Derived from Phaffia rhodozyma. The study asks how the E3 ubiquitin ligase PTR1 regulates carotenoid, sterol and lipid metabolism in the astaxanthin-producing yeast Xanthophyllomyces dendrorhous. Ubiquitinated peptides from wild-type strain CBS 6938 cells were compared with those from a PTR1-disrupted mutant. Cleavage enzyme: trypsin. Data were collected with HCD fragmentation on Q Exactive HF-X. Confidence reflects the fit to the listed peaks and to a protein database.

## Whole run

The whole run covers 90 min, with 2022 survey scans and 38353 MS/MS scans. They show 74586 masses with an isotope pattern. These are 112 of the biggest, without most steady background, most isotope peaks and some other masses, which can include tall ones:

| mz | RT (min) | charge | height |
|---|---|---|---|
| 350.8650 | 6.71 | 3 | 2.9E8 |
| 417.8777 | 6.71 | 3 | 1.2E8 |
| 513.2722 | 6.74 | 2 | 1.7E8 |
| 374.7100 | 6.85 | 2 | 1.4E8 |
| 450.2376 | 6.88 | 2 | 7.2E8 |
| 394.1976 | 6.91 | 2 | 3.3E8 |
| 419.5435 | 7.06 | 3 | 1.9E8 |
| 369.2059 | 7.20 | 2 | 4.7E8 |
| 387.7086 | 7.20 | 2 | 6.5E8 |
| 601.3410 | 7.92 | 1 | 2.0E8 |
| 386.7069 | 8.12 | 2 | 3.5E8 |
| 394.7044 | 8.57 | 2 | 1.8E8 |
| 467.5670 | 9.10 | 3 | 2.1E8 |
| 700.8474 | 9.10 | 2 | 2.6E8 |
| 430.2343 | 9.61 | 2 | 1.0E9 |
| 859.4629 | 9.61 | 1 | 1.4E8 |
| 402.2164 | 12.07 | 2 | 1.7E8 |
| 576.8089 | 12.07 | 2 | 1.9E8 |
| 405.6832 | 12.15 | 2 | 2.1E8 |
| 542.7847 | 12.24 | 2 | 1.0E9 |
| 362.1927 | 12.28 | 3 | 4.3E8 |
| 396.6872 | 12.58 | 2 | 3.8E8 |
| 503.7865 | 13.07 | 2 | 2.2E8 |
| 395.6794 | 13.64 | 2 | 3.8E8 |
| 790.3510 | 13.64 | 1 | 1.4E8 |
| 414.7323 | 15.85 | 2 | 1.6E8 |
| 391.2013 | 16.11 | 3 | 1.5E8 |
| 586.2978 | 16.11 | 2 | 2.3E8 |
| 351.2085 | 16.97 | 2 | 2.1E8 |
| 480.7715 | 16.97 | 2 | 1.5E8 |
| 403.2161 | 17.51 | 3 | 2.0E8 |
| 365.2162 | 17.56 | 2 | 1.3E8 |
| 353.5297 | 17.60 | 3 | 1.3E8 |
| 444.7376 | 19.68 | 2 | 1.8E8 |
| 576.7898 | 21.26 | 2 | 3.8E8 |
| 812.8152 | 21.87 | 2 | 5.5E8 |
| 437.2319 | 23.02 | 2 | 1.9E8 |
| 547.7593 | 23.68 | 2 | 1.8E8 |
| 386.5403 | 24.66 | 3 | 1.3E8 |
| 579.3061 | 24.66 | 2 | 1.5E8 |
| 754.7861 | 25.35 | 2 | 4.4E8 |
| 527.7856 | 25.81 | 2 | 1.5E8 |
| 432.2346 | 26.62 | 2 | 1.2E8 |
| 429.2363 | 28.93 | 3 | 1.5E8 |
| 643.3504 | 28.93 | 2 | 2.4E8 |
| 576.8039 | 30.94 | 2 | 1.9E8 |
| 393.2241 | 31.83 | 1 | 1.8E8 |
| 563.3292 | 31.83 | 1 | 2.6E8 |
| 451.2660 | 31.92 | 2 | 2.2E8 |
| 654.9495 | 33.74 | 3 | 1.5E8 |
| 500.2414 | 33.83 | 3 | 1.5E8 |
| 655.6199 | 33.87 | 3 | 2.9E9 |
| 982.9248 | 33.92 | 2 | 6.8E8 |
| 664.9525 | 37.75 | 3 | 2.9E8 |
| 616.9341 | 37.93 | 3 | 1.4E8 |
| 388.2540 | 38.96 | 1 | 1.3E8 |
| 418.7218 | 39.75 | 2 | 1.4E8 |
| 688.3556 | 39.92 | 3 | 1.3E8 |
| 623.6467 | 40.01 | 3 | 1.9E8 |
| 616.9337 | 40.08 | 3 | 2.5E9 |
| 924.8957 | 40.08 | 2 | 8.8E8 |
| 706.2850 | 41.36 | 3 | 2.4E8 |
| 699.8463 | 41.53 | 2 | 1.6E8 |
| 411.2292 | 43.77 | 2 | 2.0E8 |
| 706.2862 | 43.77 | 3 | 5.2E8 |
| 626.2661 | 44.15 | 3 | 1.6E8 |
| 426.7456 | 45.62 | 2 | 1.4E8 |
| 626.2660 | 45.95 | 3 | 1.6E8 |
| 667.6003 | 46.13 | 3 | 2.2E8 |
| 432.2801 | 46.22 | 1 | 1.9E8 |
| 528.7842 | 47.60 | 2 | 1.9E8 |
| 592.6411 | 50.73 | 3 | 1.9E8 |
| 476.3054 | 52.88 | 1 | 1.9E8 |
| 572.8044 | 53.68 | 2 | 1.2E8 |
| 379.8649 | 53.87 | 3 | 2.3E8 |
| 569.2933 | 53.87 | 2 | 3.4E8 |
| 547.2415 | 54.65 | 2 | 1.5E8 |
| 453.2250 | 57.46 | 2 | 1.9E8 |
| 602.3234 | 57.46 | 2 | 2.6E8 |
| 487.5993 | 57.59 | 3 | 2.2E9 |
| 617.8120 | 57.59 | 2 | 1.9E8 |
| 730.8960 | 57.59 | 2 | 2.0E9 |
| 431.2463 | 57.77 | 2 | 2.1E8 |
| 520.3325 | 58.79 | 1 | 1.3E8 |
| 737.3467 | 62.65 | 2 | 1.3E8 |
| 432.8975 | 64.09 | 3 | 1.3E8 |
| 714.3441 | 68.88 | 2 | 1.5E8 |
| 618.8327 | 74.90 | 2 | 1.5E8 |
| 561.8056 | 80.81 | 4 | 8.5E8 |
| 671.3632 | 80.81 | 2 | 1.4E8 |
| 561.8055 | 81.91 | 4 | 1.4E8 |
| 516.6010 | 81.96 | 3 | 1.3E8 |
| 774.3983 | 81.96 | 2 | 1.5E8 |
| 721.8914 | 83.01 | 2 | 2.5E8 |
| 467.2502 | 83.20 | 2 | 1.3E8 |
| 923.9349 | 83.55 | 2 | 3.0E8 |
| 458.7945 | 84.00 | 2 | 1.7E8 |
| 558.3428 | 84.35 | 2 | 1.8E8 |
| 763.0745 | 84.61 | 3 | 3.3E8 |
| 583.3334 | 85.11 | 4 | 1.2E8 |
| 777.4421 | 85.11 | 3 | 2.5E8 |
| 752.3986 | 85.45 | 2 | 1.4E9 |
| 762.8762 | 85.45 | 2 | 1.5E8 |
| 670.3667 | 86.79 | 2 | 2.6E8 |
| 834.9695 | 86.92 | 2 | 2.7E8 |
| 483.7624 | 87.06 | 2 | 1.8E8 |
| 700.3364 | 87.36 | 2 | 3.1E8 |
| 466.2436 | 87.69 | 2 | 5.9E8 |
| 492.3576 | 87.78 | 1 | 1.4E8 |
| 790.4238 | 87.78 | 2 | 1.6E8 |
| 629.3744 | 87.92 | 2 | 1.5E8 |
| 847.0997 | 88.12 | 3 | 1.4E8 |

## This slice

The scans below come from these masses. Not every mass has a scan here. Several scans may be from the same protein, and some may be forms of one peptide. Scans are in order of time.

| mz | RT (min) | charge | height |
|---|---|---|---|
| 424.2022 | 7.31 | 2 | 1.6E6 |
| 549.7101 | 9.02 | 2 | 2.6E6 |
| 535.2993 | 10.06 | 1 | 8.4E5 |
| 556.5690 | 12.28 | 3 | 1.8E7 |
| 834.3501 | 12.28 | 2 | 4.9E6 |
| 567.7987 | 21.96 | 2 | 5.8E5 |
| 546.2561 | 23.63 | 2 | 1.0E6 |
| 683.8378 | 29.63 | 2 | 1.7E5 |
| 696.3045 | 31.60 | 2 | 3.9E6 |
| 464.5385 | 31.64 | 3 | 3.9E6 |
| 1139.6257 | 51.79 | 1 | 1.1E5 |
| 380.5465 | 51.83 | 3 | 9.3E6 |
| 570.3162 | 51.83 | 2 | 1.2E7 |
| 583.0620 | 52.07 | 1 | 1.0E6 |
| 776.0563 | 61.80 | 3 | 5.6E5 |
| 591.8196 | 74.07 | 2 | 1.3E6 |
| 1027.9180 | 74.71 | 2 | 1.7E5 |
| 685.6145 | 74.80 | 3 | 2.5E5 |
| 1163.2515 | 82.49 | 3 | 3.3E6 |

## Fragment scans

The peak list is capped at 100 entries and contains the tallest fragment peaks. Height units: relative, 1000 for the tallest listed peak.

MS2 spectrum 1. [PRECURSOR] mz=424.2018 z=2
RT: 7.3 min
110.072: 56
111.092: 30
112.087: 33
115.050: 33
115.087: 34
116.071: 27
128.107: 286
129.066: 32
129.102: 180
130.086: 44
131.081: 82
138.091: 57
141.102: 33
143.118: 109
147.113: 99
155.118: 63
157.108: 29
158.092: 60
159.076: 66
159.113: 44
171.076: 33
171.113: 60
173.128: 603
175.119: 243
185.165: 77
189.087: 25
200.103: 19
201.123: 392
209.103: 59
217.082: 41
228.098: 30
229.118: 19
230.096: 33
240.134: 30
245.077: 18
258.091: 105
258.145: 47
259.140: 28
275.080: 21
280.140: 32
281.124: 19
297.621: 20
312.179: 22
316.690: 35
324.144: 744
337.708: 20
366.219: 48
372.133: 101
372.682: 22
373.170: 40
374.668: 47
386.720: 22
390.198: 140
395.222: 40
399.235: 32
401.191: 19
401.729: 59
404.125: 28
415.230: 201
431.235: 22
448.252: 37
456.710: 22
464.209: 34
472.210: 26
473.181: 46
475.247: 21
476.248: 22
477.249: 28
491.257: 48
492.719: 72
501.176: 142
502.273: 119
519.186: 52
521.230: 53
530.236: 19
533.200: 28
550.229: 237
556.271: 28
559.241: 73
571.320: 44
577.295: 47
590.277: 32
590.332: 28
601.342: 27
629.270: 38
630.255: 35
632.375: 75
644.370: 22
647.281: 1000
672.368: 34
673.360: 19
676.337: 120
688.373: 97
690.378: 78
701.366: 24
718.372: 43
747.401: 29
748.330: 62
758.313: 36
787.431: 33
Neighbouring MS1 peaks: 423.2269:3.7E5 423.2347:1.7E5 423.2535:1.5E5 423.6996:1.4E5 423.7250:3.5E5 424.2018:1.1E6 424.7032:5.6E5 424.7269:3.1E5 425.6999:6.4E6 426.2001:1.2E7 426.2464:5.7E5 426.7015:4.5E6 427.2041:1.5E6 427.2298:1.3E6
Match: VTPC[+57.0215]NEK
Reliability: very strong
Source protein: Uncharacterized protein (A0A0F7SS99, Phaffia rhodozyma)
Interpreted peaks: y1-18 129.102; y1-17 130.086; y1 147.113; a2 173.128; b2 201.123; int. PC[+57.0215]-28 230.096; int. PC[+57.0215] 258.091; y2-18 258.145; int. C[+57.0215]N 275.080; y5^2 324.144; int. PC[+57.0215]N 372.133; y3-17 373.170; y6^2 374.668; y3 390.198; int. C[+57.0215]NE 404.125; int. TPC[+57.0215]N 473.181; int. PC[+57.0215]NE 501.176; y4-17 533.200; y4 550.229; y5-18 629.270; y5-17 630.255; y5 647.281; y6 748.330
Another precursor seems to contribute: RLETATR [z=2] - y1 175.119; b3 399.235; y4 448.252; b5 571.320; y5 577.295; b6 672.368; y6 690.378

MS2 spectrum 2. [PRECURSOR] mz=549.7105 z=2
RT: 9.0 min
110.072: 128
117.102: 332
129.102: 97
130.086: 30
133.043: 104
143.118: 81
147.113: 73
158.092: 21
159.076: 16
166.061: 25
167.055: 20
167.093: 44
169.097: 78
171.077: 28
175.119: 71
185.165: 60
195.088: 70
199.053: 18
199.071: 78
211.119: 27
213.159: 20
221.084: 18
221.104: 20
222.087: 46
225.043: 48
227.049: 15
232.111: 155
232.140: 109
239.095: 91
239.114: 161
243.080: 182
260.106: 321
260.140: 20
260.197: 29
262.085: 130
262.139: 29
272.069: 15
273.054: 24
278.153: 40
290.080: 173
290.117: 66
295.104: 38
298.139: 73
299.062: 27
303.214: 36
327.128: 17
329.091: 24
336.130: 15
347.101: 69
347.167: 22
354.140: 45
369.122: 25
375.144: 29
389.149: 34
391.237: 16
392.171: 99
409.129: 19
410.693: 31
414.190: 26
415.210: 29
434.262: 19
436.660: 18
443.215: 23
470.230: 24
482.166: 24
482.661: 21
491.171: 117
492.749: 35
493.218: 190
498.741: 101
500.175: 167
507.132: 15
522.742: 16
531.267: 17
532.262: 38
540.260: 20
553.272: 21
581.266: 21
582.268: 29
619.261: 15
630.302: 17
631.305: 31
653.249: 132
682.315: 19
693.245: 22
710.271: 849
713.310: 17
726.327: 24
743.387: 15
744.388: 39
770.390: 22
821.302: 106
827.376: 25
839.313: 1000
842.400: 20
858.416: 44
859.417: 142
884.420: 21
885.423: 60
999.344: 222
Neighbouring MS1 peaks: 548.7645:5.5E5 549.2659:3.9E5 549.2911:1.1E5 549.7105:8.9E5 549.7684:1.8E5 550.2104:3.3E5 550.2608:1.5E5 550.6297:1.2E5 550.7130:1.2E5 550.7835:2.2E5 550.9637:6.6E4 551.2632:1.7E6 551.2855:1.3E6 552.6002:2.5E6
Match: VC[+57.0215]EGC[+57.0215]TC[+57.0215]GR
Reliability: very strong
Source protein: Uncharacterized protein (A0A0F7SS99, Phaffia rhodozyma)
Interpreted peaks: C(cam) immonium 133.043; y1-17 158.092; y1 175.119; a2 232.111; y2 232.140; b2 260.106; int. C[+57.0215]T 262.085; int. C[+57.0215]E-18 272.069; int. C[+57.0215]E 290.080; y5^2 327.128; int. C[+57.0215]EG-18 329.091; int. C[+57.0215]EG 347.101; y3-17 375.144; b3 389.149; y3 392.171; y8-18^2 491.171; y4 493.218; y8^2 500.175; int. C[+57.0215]EGC[+57.0215] 507.132; y5 653.249; y6-17 693.245; y6 710.271; y7-18 821.302; y7 839.313; y8 999.344

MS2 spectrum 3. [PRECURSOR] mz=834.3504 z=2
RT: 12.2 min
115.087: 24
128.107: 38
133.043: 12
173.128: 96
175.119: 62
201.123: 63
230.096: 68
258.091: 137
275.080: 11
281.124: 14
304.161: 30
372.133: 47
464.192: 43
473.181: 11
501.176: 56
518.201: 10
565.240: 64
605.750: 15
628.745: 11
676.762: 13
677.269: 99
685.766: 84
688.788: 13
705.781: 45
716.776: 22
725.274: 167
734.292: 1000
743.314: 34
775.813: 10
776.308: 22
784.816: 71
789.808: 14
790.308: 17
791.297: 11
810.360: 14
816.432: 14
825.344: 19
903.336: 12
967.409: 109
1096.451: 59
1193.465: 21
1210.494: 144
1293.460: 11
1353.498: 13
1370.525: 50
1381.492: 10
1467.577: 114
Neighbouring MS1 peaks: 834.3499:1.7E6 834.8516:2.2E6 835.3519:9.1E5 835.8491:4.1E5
Against scan 1, this peptide measures about 820.30 Da heavier. The peaks in common include that scan's b2. Shifted by that mass, divided by the ion's charge: scan 1's y1 to 967.409 (y6 here), y3 to 1210.494 (y8 here), y4 to 1370.525 (y9 here), y5 to 1467.577 (y10 here), y5^2 to 734.292 (y10^2 here).
Match: VTPC[+57.0215]NEK[+114.0429]C[+57.0215]TC[+57.0215]ER
Reliability: very strong
Source protein: Uncharacterized protein (A0A0F7SS99, Phaffia rhodozyma)
Interpreted peaks: C(cam) immonium 133.043; a2 173.128; y1 175.119; b2 201.123; int. PC[+57.0215]-28 230.096; int. PC[+57.0215] 258.091; int. C[+57.0215]N 275.080; y2 304.161; int. PC[+57.0215]N 372.133; y3 464.192; int. TPC[+57.0215]N 473.181; int. PC[+57.0215]NE 501.176; y4 565.240; y8^2 605.750; y9-18^2 676.762; y9^2 685.766; y5 725.274; y10^2 734.292; int. PC[+57.0215]NEK[+114.0429] 743.314; y11-18^2 775.813; y11-17^2 776.308; y11^2 784.816; prec-18^2 825.344; y6 967.409; y7 1096.451; y8-17 1193.465; y8 1210.494; y9-17 1353.498; y9 1370.525; y10 1467.577

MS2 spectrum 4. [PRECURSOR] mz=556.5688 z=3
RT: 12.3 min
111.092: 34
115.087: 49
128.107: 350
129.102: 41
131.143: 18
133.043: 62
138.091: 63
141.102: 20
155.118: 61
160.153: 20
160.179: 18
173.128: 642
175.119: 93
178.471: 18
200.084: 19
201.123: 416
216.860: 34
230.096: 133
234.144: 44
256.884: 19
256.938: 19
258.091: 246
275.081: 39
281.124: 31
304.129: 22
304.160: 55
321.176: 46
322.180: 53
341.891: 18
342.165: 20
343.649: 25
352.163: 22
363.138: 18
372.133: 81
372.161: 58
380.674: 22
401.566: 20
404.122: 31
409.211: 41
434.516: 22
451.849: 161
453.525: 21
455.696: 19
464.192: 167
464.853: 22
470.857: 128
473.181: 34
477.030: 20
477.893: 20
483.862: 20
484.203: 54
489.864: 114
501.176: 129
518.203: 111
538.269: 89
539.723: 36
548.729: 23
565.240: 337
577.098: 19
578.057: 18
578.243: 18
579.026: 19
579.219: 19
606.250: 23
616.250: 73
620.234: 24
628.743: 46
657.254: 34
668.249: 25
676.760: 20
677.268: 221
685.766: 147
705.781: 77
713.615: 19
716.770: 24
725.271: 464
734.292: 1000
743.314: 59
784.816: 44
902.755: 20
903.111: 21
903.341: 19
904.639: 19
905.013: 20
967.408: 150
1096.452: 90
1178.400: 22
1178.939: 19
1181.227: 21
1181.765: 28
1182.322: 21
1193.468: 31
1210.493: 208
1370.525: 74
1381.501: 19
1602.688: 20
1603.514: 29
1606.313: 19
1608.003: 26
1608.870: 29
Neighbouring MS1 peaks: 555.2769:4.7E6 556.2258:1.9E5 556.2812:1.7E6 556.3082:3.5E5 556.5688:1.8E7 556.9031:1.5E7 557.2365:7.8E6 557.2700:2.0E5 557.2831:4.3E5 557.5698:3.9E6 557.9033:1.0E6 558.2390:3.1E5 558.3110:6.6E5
The same neutral mass as scan 3, at another charge and at about the same time. Shared peaks include scan 3's y5, y6, y7, y8, y9, y9^2, y10^2 and y11^2.
Match: VTPC[+57.0215]NEK[+114.0429]C[+57.0215]TC[+57.0215]ER
Reliability: very strong
Source protein: Uncharacterized protein (A0A0F7SS99, Phaffia rhodozyma)
Interpreted peaks: C(cam) immonium 133.043; a2 173.128; y1 175.119; b2 201.123; int. PC[+57.0215]-28 230.096; int. PC[+57.0215] 258.091; int. C[+57.0215]N 275.081; y2 304.160; y5^2 363.138; int. PC[+57.0215]N 372.133; int. C[+57.0215]NE 404.122; y3 464.192; int. TPC[+57.0215]N 473.181; y6^2 484.203; y10^3 489.864; int. PC[+57.0215]NE 501.176; y7-18^2 539.723; y7^2 548.729; y4 565.240; y9-18^2 676.760; y9^2 685.766; y5 725.271; y10^2 734.292; int. PC[+57.0215]NEK[+114.0429] 743.314; y11^2 784.816; int. PC[+57.0215]NEK[+114.0429]C[+57.0215] 903.341; y6 967.408; y7 1096.452; y8-17 1193.468; y8 1210.493; y9 1370.525

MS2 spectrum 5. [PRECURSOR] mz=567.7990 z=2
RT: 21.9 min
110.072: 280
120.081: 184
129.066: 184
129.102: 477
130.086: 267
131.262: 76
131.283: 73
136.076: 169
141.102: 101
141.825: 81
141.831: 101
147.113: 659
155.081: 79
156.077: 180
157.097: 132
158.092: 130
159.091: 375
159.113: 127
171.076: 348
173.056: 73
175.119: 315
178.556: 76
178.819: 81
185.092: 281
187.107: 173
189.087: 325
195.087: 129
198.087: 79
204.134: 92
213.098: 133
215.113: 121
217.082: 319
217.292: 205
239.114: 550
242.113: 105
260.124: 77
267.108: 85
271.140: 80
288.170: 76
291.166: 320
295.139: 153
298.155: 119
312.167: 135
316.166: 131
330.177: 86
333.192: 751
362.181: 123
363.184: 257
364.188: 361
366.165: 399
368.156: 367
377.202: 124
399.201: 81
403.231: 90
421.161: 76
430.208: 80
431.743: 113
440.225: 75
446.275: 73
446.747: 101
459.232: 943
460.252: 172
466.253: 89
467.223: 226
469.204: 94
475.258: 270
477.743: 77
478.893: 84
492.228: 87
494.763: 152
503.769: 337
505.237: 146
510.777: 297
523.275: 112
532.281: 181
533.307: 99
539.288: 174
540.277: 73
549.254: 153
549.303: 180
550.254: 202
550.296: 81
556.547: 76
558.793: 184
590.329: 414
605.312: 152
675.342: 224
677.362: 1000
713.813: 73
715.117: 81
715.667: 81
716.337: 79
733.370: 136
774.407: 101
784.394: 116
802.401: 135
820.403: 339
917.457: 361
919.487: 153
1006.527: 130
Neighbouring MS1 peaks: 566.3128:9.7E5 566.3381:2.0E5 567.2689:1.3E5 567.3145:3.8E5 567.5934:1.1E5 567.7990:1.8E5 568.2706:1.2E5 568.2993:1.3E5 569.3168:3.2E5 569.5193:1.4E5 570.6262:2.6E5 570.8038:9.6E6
Match: AGSK[+114.0429]SGSIWK
Reliability: very strong
Source protein: Uncharacterized protein (A0A0F7SS99, Phaffia rhodozyma)
Interpreted peaks: b2 129.066; y1-18 129.102; y1-17 130.086; y1 147.113; W immonium 159.091; b3-18 198.087; y2-17 316.166; y6-18^2 330.177; y2 333.192; b4-18 440.225; y3 446.275; y7^2 460.252; y8-18^2 494.763; y8^2 503.769; y9-18^2 523.275; y9^2 532.281; y4 533.307; prec-18^2 558.793; y5 590.329; y6 677.362; a8 774.407; b8-18 784.394; b8 802.401; y8 1006.527

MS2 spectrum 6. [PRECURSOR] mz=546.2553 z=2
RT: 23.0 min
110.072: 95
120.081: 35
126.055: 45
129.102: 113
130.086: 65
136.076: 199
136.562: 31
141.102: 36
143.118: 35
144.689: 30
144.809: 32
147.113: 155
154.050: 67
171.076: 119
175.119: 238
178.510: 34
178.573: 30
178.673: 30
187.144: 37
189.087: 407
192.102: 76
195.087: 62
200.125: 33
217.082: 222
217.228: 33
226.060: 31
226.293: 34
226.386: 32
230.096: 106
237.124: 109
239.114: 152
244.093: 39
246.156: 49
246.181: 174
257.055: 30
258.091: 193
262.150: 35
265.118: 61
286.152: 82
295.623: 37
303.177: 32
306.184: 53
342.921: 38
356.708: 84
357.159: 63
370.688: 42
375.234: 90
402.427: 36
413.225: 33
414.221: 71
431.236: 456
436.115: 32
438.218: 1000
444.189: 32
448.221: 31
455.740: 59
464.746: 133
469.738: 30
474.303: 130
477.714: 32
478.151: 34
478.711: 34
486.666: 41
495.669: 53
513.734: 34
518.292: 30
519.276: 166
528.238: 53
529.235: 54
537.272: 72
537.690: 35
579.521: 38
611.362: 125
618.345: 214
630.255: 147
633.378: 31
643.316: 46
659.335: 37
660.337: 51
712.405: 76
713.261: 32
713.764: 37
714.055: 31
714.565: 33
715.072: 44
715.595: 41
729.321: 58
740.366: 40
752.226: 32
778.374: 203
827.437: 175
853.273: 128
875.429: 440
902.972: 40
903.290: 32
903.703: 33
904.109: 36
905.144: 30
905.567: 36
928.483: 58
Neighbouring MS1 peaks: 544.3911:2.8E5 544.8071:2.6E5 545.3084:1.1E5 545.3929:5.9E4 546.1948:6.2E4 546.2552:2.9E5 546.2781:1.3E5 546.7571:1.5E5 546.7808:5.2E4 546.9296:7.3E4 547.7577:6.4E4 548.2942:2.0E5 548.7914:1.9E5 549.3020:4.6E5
Match: SEPC[+57.0215]VSGEVK
Reliability: very strong
Source protein: Uncharacterized protein (A0A0F7SS99, Phaffia rhodozyma)
Interpreted peaks: y1-18 129.102; y1-17 130.086; y1 147.113; a2 189.087; b2 217.082; y2 246.181; int. PC[+57.0215]V 357.159; y8^2 438.218; int. PC[+57.0215]VS 444.189; y5 519.276; y6 618.345; int. PC[+57.0215]VSGE 630.255; y7 778.374; y8 875.429
Another precursor seems to contribute: YTDTHVLSR [z=2] - y1 175.119; y2 262.150; b2 265.118; y3 375.234; y4 474.303; y5 611.362; y6 712.405; y7 827.437; y8 928.483

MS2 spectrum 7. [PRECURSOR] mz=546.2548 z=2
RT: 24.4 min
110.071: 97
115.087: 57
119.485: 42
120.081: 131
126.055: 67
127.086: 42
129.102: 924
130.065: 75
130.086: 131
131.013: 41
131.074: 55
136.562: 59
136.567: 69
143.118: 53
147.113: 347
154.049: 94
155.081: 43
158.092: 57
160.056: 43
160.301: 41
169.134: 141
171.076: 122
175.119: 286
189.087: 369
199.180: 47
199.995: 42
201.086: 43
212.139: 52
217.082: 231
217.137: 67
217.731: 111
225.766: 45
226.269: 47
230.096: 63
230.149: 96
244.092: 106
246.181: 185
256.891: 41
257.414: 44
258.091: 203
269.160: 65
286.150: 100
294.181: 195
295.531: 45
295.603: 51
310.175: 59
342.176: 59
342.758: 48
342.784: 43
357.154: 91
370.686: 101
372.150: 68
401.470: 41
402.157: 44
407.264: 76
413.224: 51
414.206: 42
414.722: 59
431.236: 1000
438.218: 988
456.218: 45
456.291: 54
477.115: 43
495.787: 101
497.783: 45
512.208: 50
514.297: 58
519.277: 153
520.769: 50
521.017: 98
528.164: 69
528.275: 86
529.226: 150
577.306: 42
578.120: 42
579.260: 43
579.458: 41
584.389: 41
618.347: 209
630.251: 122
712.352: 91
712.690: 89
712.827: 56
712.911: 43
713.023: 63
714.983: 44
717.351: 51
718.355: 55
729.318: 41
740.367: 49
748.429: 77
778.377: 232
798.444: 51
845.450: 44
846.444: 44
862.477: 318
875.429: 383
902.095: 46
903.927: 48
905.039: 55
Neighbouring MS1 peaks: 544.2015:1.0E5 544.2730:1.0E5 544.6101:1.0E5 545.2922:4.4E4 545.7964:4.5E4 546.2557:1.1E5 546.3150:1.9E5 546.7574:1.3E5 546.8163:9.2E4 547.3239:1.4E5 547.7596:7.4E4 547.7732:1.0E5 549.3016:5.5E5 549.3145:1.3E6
The same precursor as scan 6. Recurring here: that scan's b2, y1, y2, y5, y6, y7, y8 and y8^2.
Match: SEPC[+57.0215]VSGEVK
Reliability: very strong
Source protein: Uncharacterized protein (A0A0F7SS99, Phaffia rhodozyma)
Interpreted peaks: y1-18 129.102; y1-17 130.086; y1 147.113; a2 189.087; b2 217.082; y2 246.181; y8^2 438.218; y5 519.277; y6 618.347; int. PC[+57.0215]VSGE 630.251; y7 778.377; y8 875.429

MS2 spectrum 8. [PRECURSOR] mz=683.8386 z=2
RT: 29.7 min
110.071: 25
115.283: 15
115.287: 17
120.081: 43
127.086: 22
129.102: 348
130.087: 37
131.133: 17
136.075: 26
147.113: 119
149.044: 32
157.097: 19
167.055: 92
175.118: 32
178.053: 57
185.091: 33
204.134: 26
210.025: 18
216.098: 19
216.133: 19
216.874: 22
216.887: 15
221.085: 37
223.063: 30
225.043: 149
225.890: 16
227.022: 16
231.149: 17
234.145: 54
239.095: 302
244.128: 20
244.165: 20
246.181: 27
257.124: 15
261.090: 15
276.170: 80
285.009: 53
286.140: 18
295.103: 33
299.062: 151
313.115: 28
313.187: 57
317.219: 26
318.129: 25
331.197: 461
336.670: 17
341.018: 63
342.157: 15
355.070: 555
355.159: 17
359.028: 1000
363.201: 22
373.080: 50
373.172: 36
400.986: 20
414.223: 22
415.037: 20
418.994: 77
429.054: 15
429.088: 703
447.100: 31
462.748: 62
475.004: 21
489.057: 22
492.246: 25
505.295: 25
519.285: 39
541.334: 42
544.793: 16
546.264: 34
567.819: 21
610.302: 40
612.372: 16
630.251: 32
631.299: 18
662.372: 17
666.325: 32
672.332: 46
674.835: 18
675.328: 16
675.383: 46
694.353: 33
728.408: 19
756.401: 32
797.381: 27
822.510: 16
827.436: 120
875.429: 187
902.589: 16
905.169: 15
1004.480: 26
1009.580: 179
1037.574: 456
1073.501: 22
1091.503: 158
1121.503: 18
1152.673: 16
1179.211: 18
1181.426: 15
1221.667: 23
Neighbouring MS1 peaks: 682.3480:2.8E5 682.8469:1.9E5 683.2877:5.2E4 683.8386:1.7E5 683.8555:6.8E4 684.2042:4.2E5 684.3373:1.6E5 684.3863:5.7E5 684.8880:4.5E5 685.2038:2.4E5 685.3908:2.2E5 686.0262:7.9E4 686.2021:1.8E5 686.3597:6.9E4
Compared with scan 6, this peptide measures about 275.17 Da heavier. Recurring here: that scan's y1, y2, y5 and y8. Shifted by that mass: scan 6's b2 to 492.246 (b4 here).
Match: FKSEPC[+57.0215]VSGEVK
Reliability: moderate
Source protein: Uncharacterized protein (A0A0F7SS99, Phaffia rhodozyma), if the peptide is right
Interpreted peaks: F immonium 120.081; y1-18 129.102; y1-17 130.087; y1 147.113; y2 246.181; b2 276.170; b3 363.201; b4 492.246; y5 519.285; y11^2 610.302; prec-18^2 674.835; prec-17^2 675.328; y8 875.429; y9 1004.480; y10-18 1073.501; y10 1091.503; b10 1121.503

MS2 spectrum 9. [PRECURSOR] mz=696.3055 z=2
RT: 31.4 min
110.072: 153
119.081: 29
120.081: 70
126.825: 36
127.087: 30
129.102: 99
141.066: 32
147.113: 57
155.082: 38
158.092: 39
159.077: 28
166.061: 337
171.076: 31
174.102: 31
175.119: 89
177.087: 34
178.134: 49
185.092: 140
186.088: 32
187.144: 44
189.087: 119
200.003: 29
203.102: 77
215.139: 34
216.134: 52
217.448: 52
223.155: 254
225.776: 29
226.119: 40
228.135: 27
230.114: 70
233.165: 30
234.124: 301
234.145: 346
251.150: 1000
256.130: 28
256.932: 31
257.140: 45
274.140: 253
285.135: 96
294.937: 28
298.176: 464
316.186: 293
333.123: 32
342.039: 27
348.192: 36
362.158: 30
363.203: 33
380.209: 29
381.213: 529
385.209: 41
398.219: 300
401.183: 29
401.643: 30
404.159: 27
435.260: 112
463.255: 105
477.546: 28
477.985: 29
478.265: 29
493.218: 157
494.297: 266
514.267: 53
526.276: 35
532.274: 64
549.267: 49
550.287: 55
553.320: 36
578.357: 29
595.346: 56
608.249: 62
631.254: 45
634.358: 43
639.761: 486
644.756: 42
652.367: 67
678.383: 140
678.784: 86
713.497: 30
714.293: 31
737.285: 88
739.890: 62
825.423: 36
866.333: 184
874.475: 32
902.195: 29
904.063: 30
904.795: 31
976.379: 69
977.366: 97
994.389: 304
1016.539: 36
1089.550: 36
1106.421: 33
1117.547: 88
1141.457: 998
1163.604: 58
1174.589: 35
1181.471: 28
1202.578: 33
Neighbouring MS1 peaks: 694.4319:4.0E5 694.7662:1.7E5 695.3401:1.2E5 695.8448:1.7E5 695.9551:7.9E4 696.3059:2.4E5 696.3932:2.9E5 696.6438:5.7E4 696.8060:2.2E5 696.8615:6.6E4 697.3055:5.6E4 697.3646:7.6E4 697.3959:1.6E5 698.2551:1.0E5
Match: LHFQEEDC[+57.0215]ASR
Reliability: very strong
Source protein: Uncharacterized protein (A0A0F7SS99, Phaffia rhodozyma)
Interpreted peaks: H immonium 110.072; F immonium 120.081; int. AS-18 141.066; y1-17 158.092; int. AS 159.077; y1 175.119; a2 223.155; b2 251.150; int. HF-28 257.140; int. HF 285.135; b3-18 380.209; b3 398.219; y4 493.218; b4 526.276; y5 608.249; y10-17^2 631.254; y10^2 639.761; y6 737.285; y7 866.333; y8-18 976.379; y8-17 977.366; y8 994.389; y9 1141.457

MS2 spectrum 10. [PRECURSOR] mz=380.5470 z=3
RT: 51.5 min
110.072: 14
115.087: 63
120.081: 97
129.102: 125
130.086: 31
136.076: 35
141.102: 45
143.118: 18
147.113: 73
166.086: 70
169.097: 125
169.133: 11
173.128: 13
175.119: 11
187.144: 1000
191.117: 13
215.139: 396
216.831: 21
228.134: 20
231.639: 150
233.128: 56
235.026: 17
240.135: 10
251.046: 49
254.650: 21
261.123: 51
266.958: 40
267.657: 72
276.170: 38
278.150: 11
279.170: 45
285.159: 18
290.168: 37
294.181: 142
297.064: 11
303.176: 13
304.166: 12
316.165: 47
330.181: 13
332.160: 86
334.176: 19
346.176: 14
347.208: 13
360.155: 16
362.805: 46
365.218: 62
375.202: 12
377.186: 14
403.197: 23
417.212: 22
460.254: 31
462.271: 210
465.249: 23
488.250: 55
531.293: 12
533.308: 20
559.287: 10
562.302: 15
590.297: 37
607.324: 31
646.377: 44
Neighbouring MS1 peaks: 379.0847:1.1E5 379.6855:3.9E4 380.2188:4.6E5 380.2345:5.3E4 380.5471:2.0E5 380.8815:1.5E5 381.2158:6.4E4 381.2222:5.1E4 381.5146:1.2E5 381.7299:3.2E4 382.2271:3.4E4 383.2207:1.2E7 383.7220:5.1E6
Match: FKPYAAPAFK
Reliability: very strong
Source protein: Uncharacterized protein (A0A0F7SS99, Phaffia rhodozyma)
Interpreted peaks: F immonium 120.081; y1-18 129.102; y1-17 130.086; Y immonium 136.076; y1 147.113; y4^2 231.639; int. AAP 240.135; b2 276.170; y2 294.181; b5^2 304.166; int. PAF 316.165; int. PYA 332.160; y3-18 347.208; y3 365.218; int. PYAA 403.197; int. KPYA 460.254; y4 462.271; y5 533.308; b5-17 590.297; b5 607.324

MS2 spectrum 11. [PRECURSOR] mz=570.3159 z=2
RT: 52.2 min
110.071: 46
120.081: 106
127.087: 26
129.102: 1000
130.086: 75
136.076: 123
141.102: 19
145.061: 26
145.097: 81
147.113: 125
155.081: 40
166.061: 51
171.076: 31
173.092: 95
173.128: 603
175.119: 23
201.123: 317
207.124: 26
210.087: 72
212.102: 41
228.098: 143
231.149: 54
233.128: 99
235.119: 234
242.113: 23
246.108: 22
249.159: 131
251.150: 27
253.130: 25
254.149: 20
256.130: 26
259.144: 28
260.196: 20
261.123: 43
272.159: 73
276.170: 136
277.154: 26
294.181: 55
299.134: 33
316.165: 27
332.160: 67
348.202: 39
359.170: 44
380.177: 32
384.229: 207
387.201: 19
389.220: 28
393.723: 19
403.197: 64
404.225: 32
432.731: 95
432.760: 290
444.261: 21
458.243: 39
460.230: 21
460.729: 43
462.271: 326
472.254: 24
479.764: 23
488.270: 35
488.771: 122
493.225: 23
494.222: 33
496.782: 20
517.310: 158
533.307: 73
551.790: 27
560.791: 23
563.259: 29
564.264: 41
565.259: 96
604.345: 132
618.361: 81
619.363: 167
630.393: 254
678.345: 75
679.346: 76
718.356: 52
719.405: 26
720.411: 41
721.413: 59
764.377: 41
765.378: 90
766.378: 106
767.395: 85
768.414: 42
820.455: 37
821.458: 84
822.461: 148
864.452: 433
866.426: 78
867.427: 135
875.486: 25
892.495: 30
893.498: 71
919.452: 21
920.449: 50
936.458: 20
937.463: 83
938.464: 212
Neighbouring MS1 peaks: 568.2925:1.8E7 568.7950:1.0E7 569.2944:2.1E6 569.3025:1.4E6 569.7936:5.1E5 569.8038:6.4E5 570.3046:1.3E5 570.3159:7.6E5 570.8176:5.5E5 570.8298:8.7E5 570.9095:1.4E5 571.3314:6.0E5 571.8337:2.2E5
Same neutral mass as scan 10, at another charge. Recurring here: scan 10's b2, y1, y2, y4 and y5.
Match: FKPYAAPAFK
Reliability: very strong
Source protein: Uncharacterized protein (A0A0F7SS99, Phaffia rhodozyma)
Interpreted peaks: F immonium 120.081; y1-18 129.102; y1-17 130.086; Y immonium 136.076; y1 147.113; b2-17 259.144; b2 276.170; y2-17 277.154; y2 294.181; int. PAF 316.165; int. PYA 332.160; int. APAF 387.201; int. KPY 389.220; int. PYAA 403.197; y8^2 432.731; y4-18 444.261; y4 462.271; y9-17^2 488.270; y9^2 496.782; y5 533.307; y6 604.345

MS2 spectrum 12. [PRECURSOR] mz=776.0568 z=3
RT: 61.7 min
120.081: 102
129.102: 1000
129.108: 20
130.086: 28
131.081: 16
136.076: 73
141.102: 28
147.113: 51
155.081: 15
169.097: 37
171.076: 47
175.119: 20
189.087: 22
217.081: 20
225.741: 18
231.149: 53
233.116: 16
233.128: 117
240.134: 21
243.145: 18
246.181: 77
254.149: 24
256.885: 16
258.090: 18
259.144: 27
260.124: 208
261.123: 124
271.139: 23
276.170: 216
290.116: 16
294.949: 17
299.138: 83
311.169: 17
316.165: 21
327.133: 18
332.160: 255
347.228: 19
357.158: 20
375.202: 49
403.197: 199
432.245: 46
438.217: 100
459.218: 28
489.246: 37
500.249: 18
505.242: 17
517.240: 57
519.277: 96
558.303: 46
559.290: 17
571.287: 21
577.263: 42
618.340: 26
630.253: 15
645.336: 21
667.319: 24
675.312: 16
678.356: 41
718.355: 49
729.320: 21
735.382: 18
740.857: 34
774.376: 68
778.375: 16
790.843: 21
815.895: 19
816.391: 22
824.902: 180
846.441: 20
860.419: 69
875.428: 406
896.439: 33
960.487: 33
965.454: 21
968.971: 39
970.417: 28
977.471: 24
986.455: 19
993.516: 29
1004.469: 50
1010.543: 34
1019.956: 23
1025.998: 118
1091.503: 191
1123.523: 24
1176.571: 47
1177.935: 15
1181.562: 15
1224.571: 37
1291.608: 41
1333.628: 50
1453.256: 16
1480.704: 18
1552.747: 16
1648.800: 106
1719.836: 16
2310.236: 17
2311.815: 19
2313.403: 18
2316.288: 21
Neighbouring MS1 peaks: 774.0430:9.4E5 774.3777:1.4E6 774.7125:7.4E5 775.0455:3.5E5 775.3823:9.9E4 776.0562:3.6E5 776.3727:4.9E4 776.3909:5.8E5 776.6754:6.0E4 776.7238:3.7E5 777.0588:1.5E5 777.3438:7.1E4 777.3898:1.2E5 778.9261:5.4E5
Relative to scan 10, this peptide measures about 1186.53 Da heavier. Recurring here: that scan's b2 and y1. Moved by the same mass, divided by the ion's charge: that scan's y2 to 1480.704 (y12 here), y4 to 1648.800 (y14 here), y4^2 to 824.902 (y14^2 here), y5 to 1719.836 (y15 here).
Match: FKPYAAPAFK[+114.0429]SEPC[+57.0215]VSGEVK
Reliability: very strong
Source protein: Uncharacterized protein (A0A0F7SS99, Phaffia rhodozyma)
Interpreted peaks: F immonium 120.081; y1-18 129.102; y1-17 130.086; Y immonium 136.076; y1 147.113; int. AAP 240.134; y2 246.181; b2-17 259.144; b2 276.170; int. AAPA 311.169; int. PAF 316.165; int. PYA 332.160; int. PC[+57.0215]V 357.158; int. PYAA 403.197; y4 432.245; y8^2 438.217; int. K[+114.0429]SE 459.218; int. PYAAP 500.249; y5 519.277; int. PAFK[+114.0429] 558.303; int. PYAAPA 571.287; y6 618.340; int. PC[+57.0215]VSGE 630.253; int. PAFK[+114.0429]S 645.336; y11^2 667.319; b6 678.356; y12^2 740.857; int. PAFK[+114.0429]SE 774.376; y7 778.375; y14-18^2 815.895; y14-17^2 816.391; y14^2 824.902; y15^2 860.419; y8 875.428; y17^2 977.471; y9-18 986.455; b9 993.516; y9 1004.469; y18^2 1025.998; y10 1091.503; y11 1333.628; y12 1480.704; y14 1648.800; y15 1719.836

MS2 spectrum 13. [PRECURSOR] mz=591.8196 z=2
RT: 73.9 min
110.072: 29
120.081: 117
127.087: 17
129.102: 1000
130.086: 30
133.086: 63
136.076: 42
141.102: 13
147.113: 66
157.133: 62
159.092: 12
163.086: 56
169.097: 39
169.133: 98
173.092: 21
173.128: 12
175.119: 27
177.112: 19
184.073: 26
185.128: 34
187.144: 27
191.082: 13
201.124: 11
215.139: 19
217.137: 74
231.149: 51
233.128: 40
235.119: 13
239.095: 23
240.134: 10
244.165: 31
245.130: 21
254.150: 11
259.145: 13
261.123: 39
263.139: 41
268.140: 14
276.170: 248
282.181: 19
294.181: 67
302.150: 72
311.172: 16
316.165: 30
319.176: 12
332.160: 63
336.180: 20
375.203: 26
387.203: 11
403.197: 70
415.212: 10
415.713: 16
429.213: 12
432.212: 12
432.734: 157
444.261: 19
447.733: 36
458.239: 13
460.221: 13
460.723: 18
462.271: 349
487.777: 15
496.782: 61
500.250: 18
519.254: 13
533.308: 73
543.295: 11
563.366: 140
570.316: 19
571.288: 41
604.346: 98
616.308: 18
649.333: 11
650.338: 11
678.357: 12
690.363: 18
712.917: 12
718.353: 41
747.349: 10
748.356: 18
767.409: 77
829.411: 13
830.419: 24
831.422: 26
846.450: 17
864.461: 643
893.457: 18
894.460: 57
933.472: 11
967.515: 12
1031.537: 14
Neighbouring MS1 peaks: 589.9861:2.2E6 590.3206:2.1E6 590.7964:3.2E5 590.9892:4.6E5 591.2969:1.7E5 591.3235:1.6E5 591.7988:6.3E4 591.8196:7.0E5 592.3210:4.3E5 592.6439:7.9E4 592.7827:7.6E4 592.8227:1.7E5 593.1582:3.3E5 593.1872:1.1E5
Against scan 10, the neutral mass is about 43.01 Da heavier. Recurring here: scan 10's y1, y2, y4 and y5. Shifted by that mass: scan 10's b2 to 319.176.
Match: [+43.0058]-FKPYAAPAFK
Reliability: strong
Source protein: Uncharacterized protein (A0A0F7SS99, Phaffia rhodozyma)
Interpreted peaks: F immonium 120.081; y1-18 129.102; y1-17 130.086; Y immonium 136.076; y1 147.113; a1 163.086; b1 191.082; int. AAP 240.134; y2-18 276.170; y2 294.181; b2-17 302.150; int. AAPA 311.172; int. PAF 316.165; b2 319.176; int. PYA 332.160; int. APAF 387.203; int. PYAA 403.197; y8^2 432.734; y4-18 444.261; y4 462.271; y9^2 496.782; int. PYAAP 500.250; y5 533.308; int. PYAAPA 571.288; y6 604.346; y7 767.409; y8 864.461

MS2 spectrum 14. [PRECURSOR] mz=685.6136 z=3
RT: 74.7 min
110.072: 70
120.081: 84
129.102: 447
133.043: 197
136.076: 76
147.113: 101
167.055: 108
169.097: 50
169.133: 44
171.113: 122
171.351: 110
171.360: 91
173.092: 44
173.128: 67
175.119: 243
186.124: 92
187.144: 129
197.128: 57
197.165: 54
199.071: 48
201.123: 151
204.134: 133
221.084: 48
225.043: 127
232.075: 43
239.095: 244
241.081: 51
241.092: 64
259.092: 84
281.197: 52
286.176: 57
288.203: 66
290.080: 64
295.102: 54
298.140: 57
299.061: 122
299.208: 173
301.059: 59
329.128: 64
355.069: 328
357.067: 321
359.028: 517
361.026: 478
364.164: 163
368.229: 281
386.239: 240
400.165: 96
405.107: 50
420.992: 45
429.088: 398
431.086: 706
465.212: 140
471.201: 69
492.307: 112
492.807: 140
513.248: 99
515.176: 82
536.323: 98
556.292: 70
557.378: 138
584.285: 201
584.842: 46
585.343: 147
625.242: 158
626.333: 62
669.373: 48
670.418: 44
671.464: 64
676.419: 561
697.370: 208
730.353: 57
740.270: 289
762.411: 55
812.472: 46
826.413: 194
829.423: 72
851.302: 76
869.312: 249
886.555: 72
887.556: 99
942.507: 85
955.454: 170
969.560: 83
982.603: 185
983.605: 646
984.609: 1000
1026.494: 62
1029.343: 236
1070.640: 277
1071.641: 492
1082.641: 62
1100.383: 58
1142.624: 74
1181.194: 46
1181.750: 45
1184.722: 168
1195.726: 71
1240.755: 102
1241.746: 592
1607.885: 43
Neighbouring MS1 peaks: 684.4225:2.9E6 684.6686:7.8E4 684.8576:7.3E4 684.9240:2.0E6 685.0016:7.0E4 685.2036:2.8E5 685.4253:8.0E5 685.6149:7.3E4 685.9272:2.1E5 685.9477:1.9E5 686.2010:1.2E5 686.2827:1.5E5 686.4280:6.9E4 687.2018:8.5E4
Match: APAC[+57.0215]ALLEEAC[+57.0215]EDC[+57.0215]TC[+57.0215]GK
Reliability: very strong
Source protein: Uncharacterized protein (A0A0F7SS99, Phaffia rhodozyma)
Interpreted peaks: y1-18 129.102; C(cam) immonium 133.043; y1 147.113; b2 169.097; y2-18 186.124; y2 204.134; y3 364.164; b4 400.165; y4 465.212; b5 471.201; y8^2 515.176; a6 556.292; b6 584.285; y5 625.242; a7 669.373; b7 697.370; y6 740.270; b8 826.413; y7-18 851.302; y7 869.312; b9 955.454; b10 1026.494; y8 1029.343; y9 1100.383

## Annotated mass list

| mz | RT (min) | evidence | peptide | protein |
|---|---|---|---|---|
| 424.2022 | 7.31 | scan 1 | VTPC[+57.0215]NEK | Uncharacterized protein (A0A0F7SS99) |
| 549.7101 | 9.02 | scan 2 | VC[+57.0215]EGC[+57.0215]TC[+57.0215]GR | Uncharacterized protein (A0A0F7SS99) |
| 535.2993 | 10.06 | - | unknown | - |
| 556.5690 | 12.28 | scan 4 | VTPC[+57.0215]NEK[+114.0429]C[+57.0215]TC[+57.0215]ER | Uncharacterized protein (A0A0F7SS99) |
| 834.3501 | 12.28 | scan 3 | VTPC[+57.0215]NEK[+114.0429]C[+57.0215]TC[+57.0215]ER | Uncharacterized protein (A0A0F7SS99) |
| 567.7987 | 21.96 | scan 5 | AGSK[+114.0429]SGSIWK | Uncharacterized protein (A0A0F7SS99) |
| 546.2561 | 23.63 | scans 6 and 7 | SEPC[+57.0215]VSGEVK | Uncharacterized protein (A0A0F7SS99) |
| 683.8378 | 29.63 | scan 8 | FKSEPC[+57.0215]VSGEVK (uncertain) | Uncharacterized protein (A0A0F7SS99), if the peptide is right |
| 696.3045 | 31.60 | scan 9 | LHFQEEDC[+57.0215]ASR | Uncharacterized protein (A0A0F7SS99) |
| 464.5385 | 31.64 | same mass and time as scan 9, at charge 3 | LHFQEEDC[+57.0215]ASR | Uncharacterized protein (A0A0F7SS99) |
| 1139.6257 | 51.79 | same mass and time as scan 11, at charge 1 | FKPYAAPAFK | Uncharacterized protein (A0A0F7SS99) |
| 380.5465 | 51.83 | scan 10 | FKPYAAPAFK | Uncharacterized protein (A0A0F7SS99) |
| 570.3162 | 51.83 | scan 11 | FKPYAAPAFK | Uncharacterized protein (A0A0F7SS99) |
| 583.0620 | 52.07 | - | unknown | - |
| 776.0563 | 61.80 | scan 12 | FKPYAAPAFK[+114.0429]SEPC[+57.0215]VSGEVK | Uncharacterized protein (A0A0F7SS99) |
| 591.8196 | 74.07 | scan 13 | [+43.0058]-FKPYAAPAFK | Uncharacterized protein (A0A0F7SS99) |
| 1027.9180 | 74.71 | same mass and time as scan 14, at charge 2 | APAC[+57.0215]ALLEEAC[+57.0215]EDC[+57.0215]TC[+57.0215]GK | Uncharacterized protein (A0A0F7SS99) |
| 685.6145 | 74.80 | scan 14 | APAC[+57.0215]ALLEEAC[+57.0215]EDC[+57.0215]TC[+57.0215]GK | Uncharacterized protein (A0A0F7SS99) |
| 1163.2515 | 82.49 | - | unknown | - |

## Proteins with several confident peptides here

- Scans 1, 2, 3, 4, 5, 6, 7, 9, 10, 11, 12, 13 and 14: 9 peptides of Uncharacterized protein (A0A0F7SS99, Phaffia rhodozyma). These scans cover residues 15-94 of its 98 residues. Scan 8 may belong here too.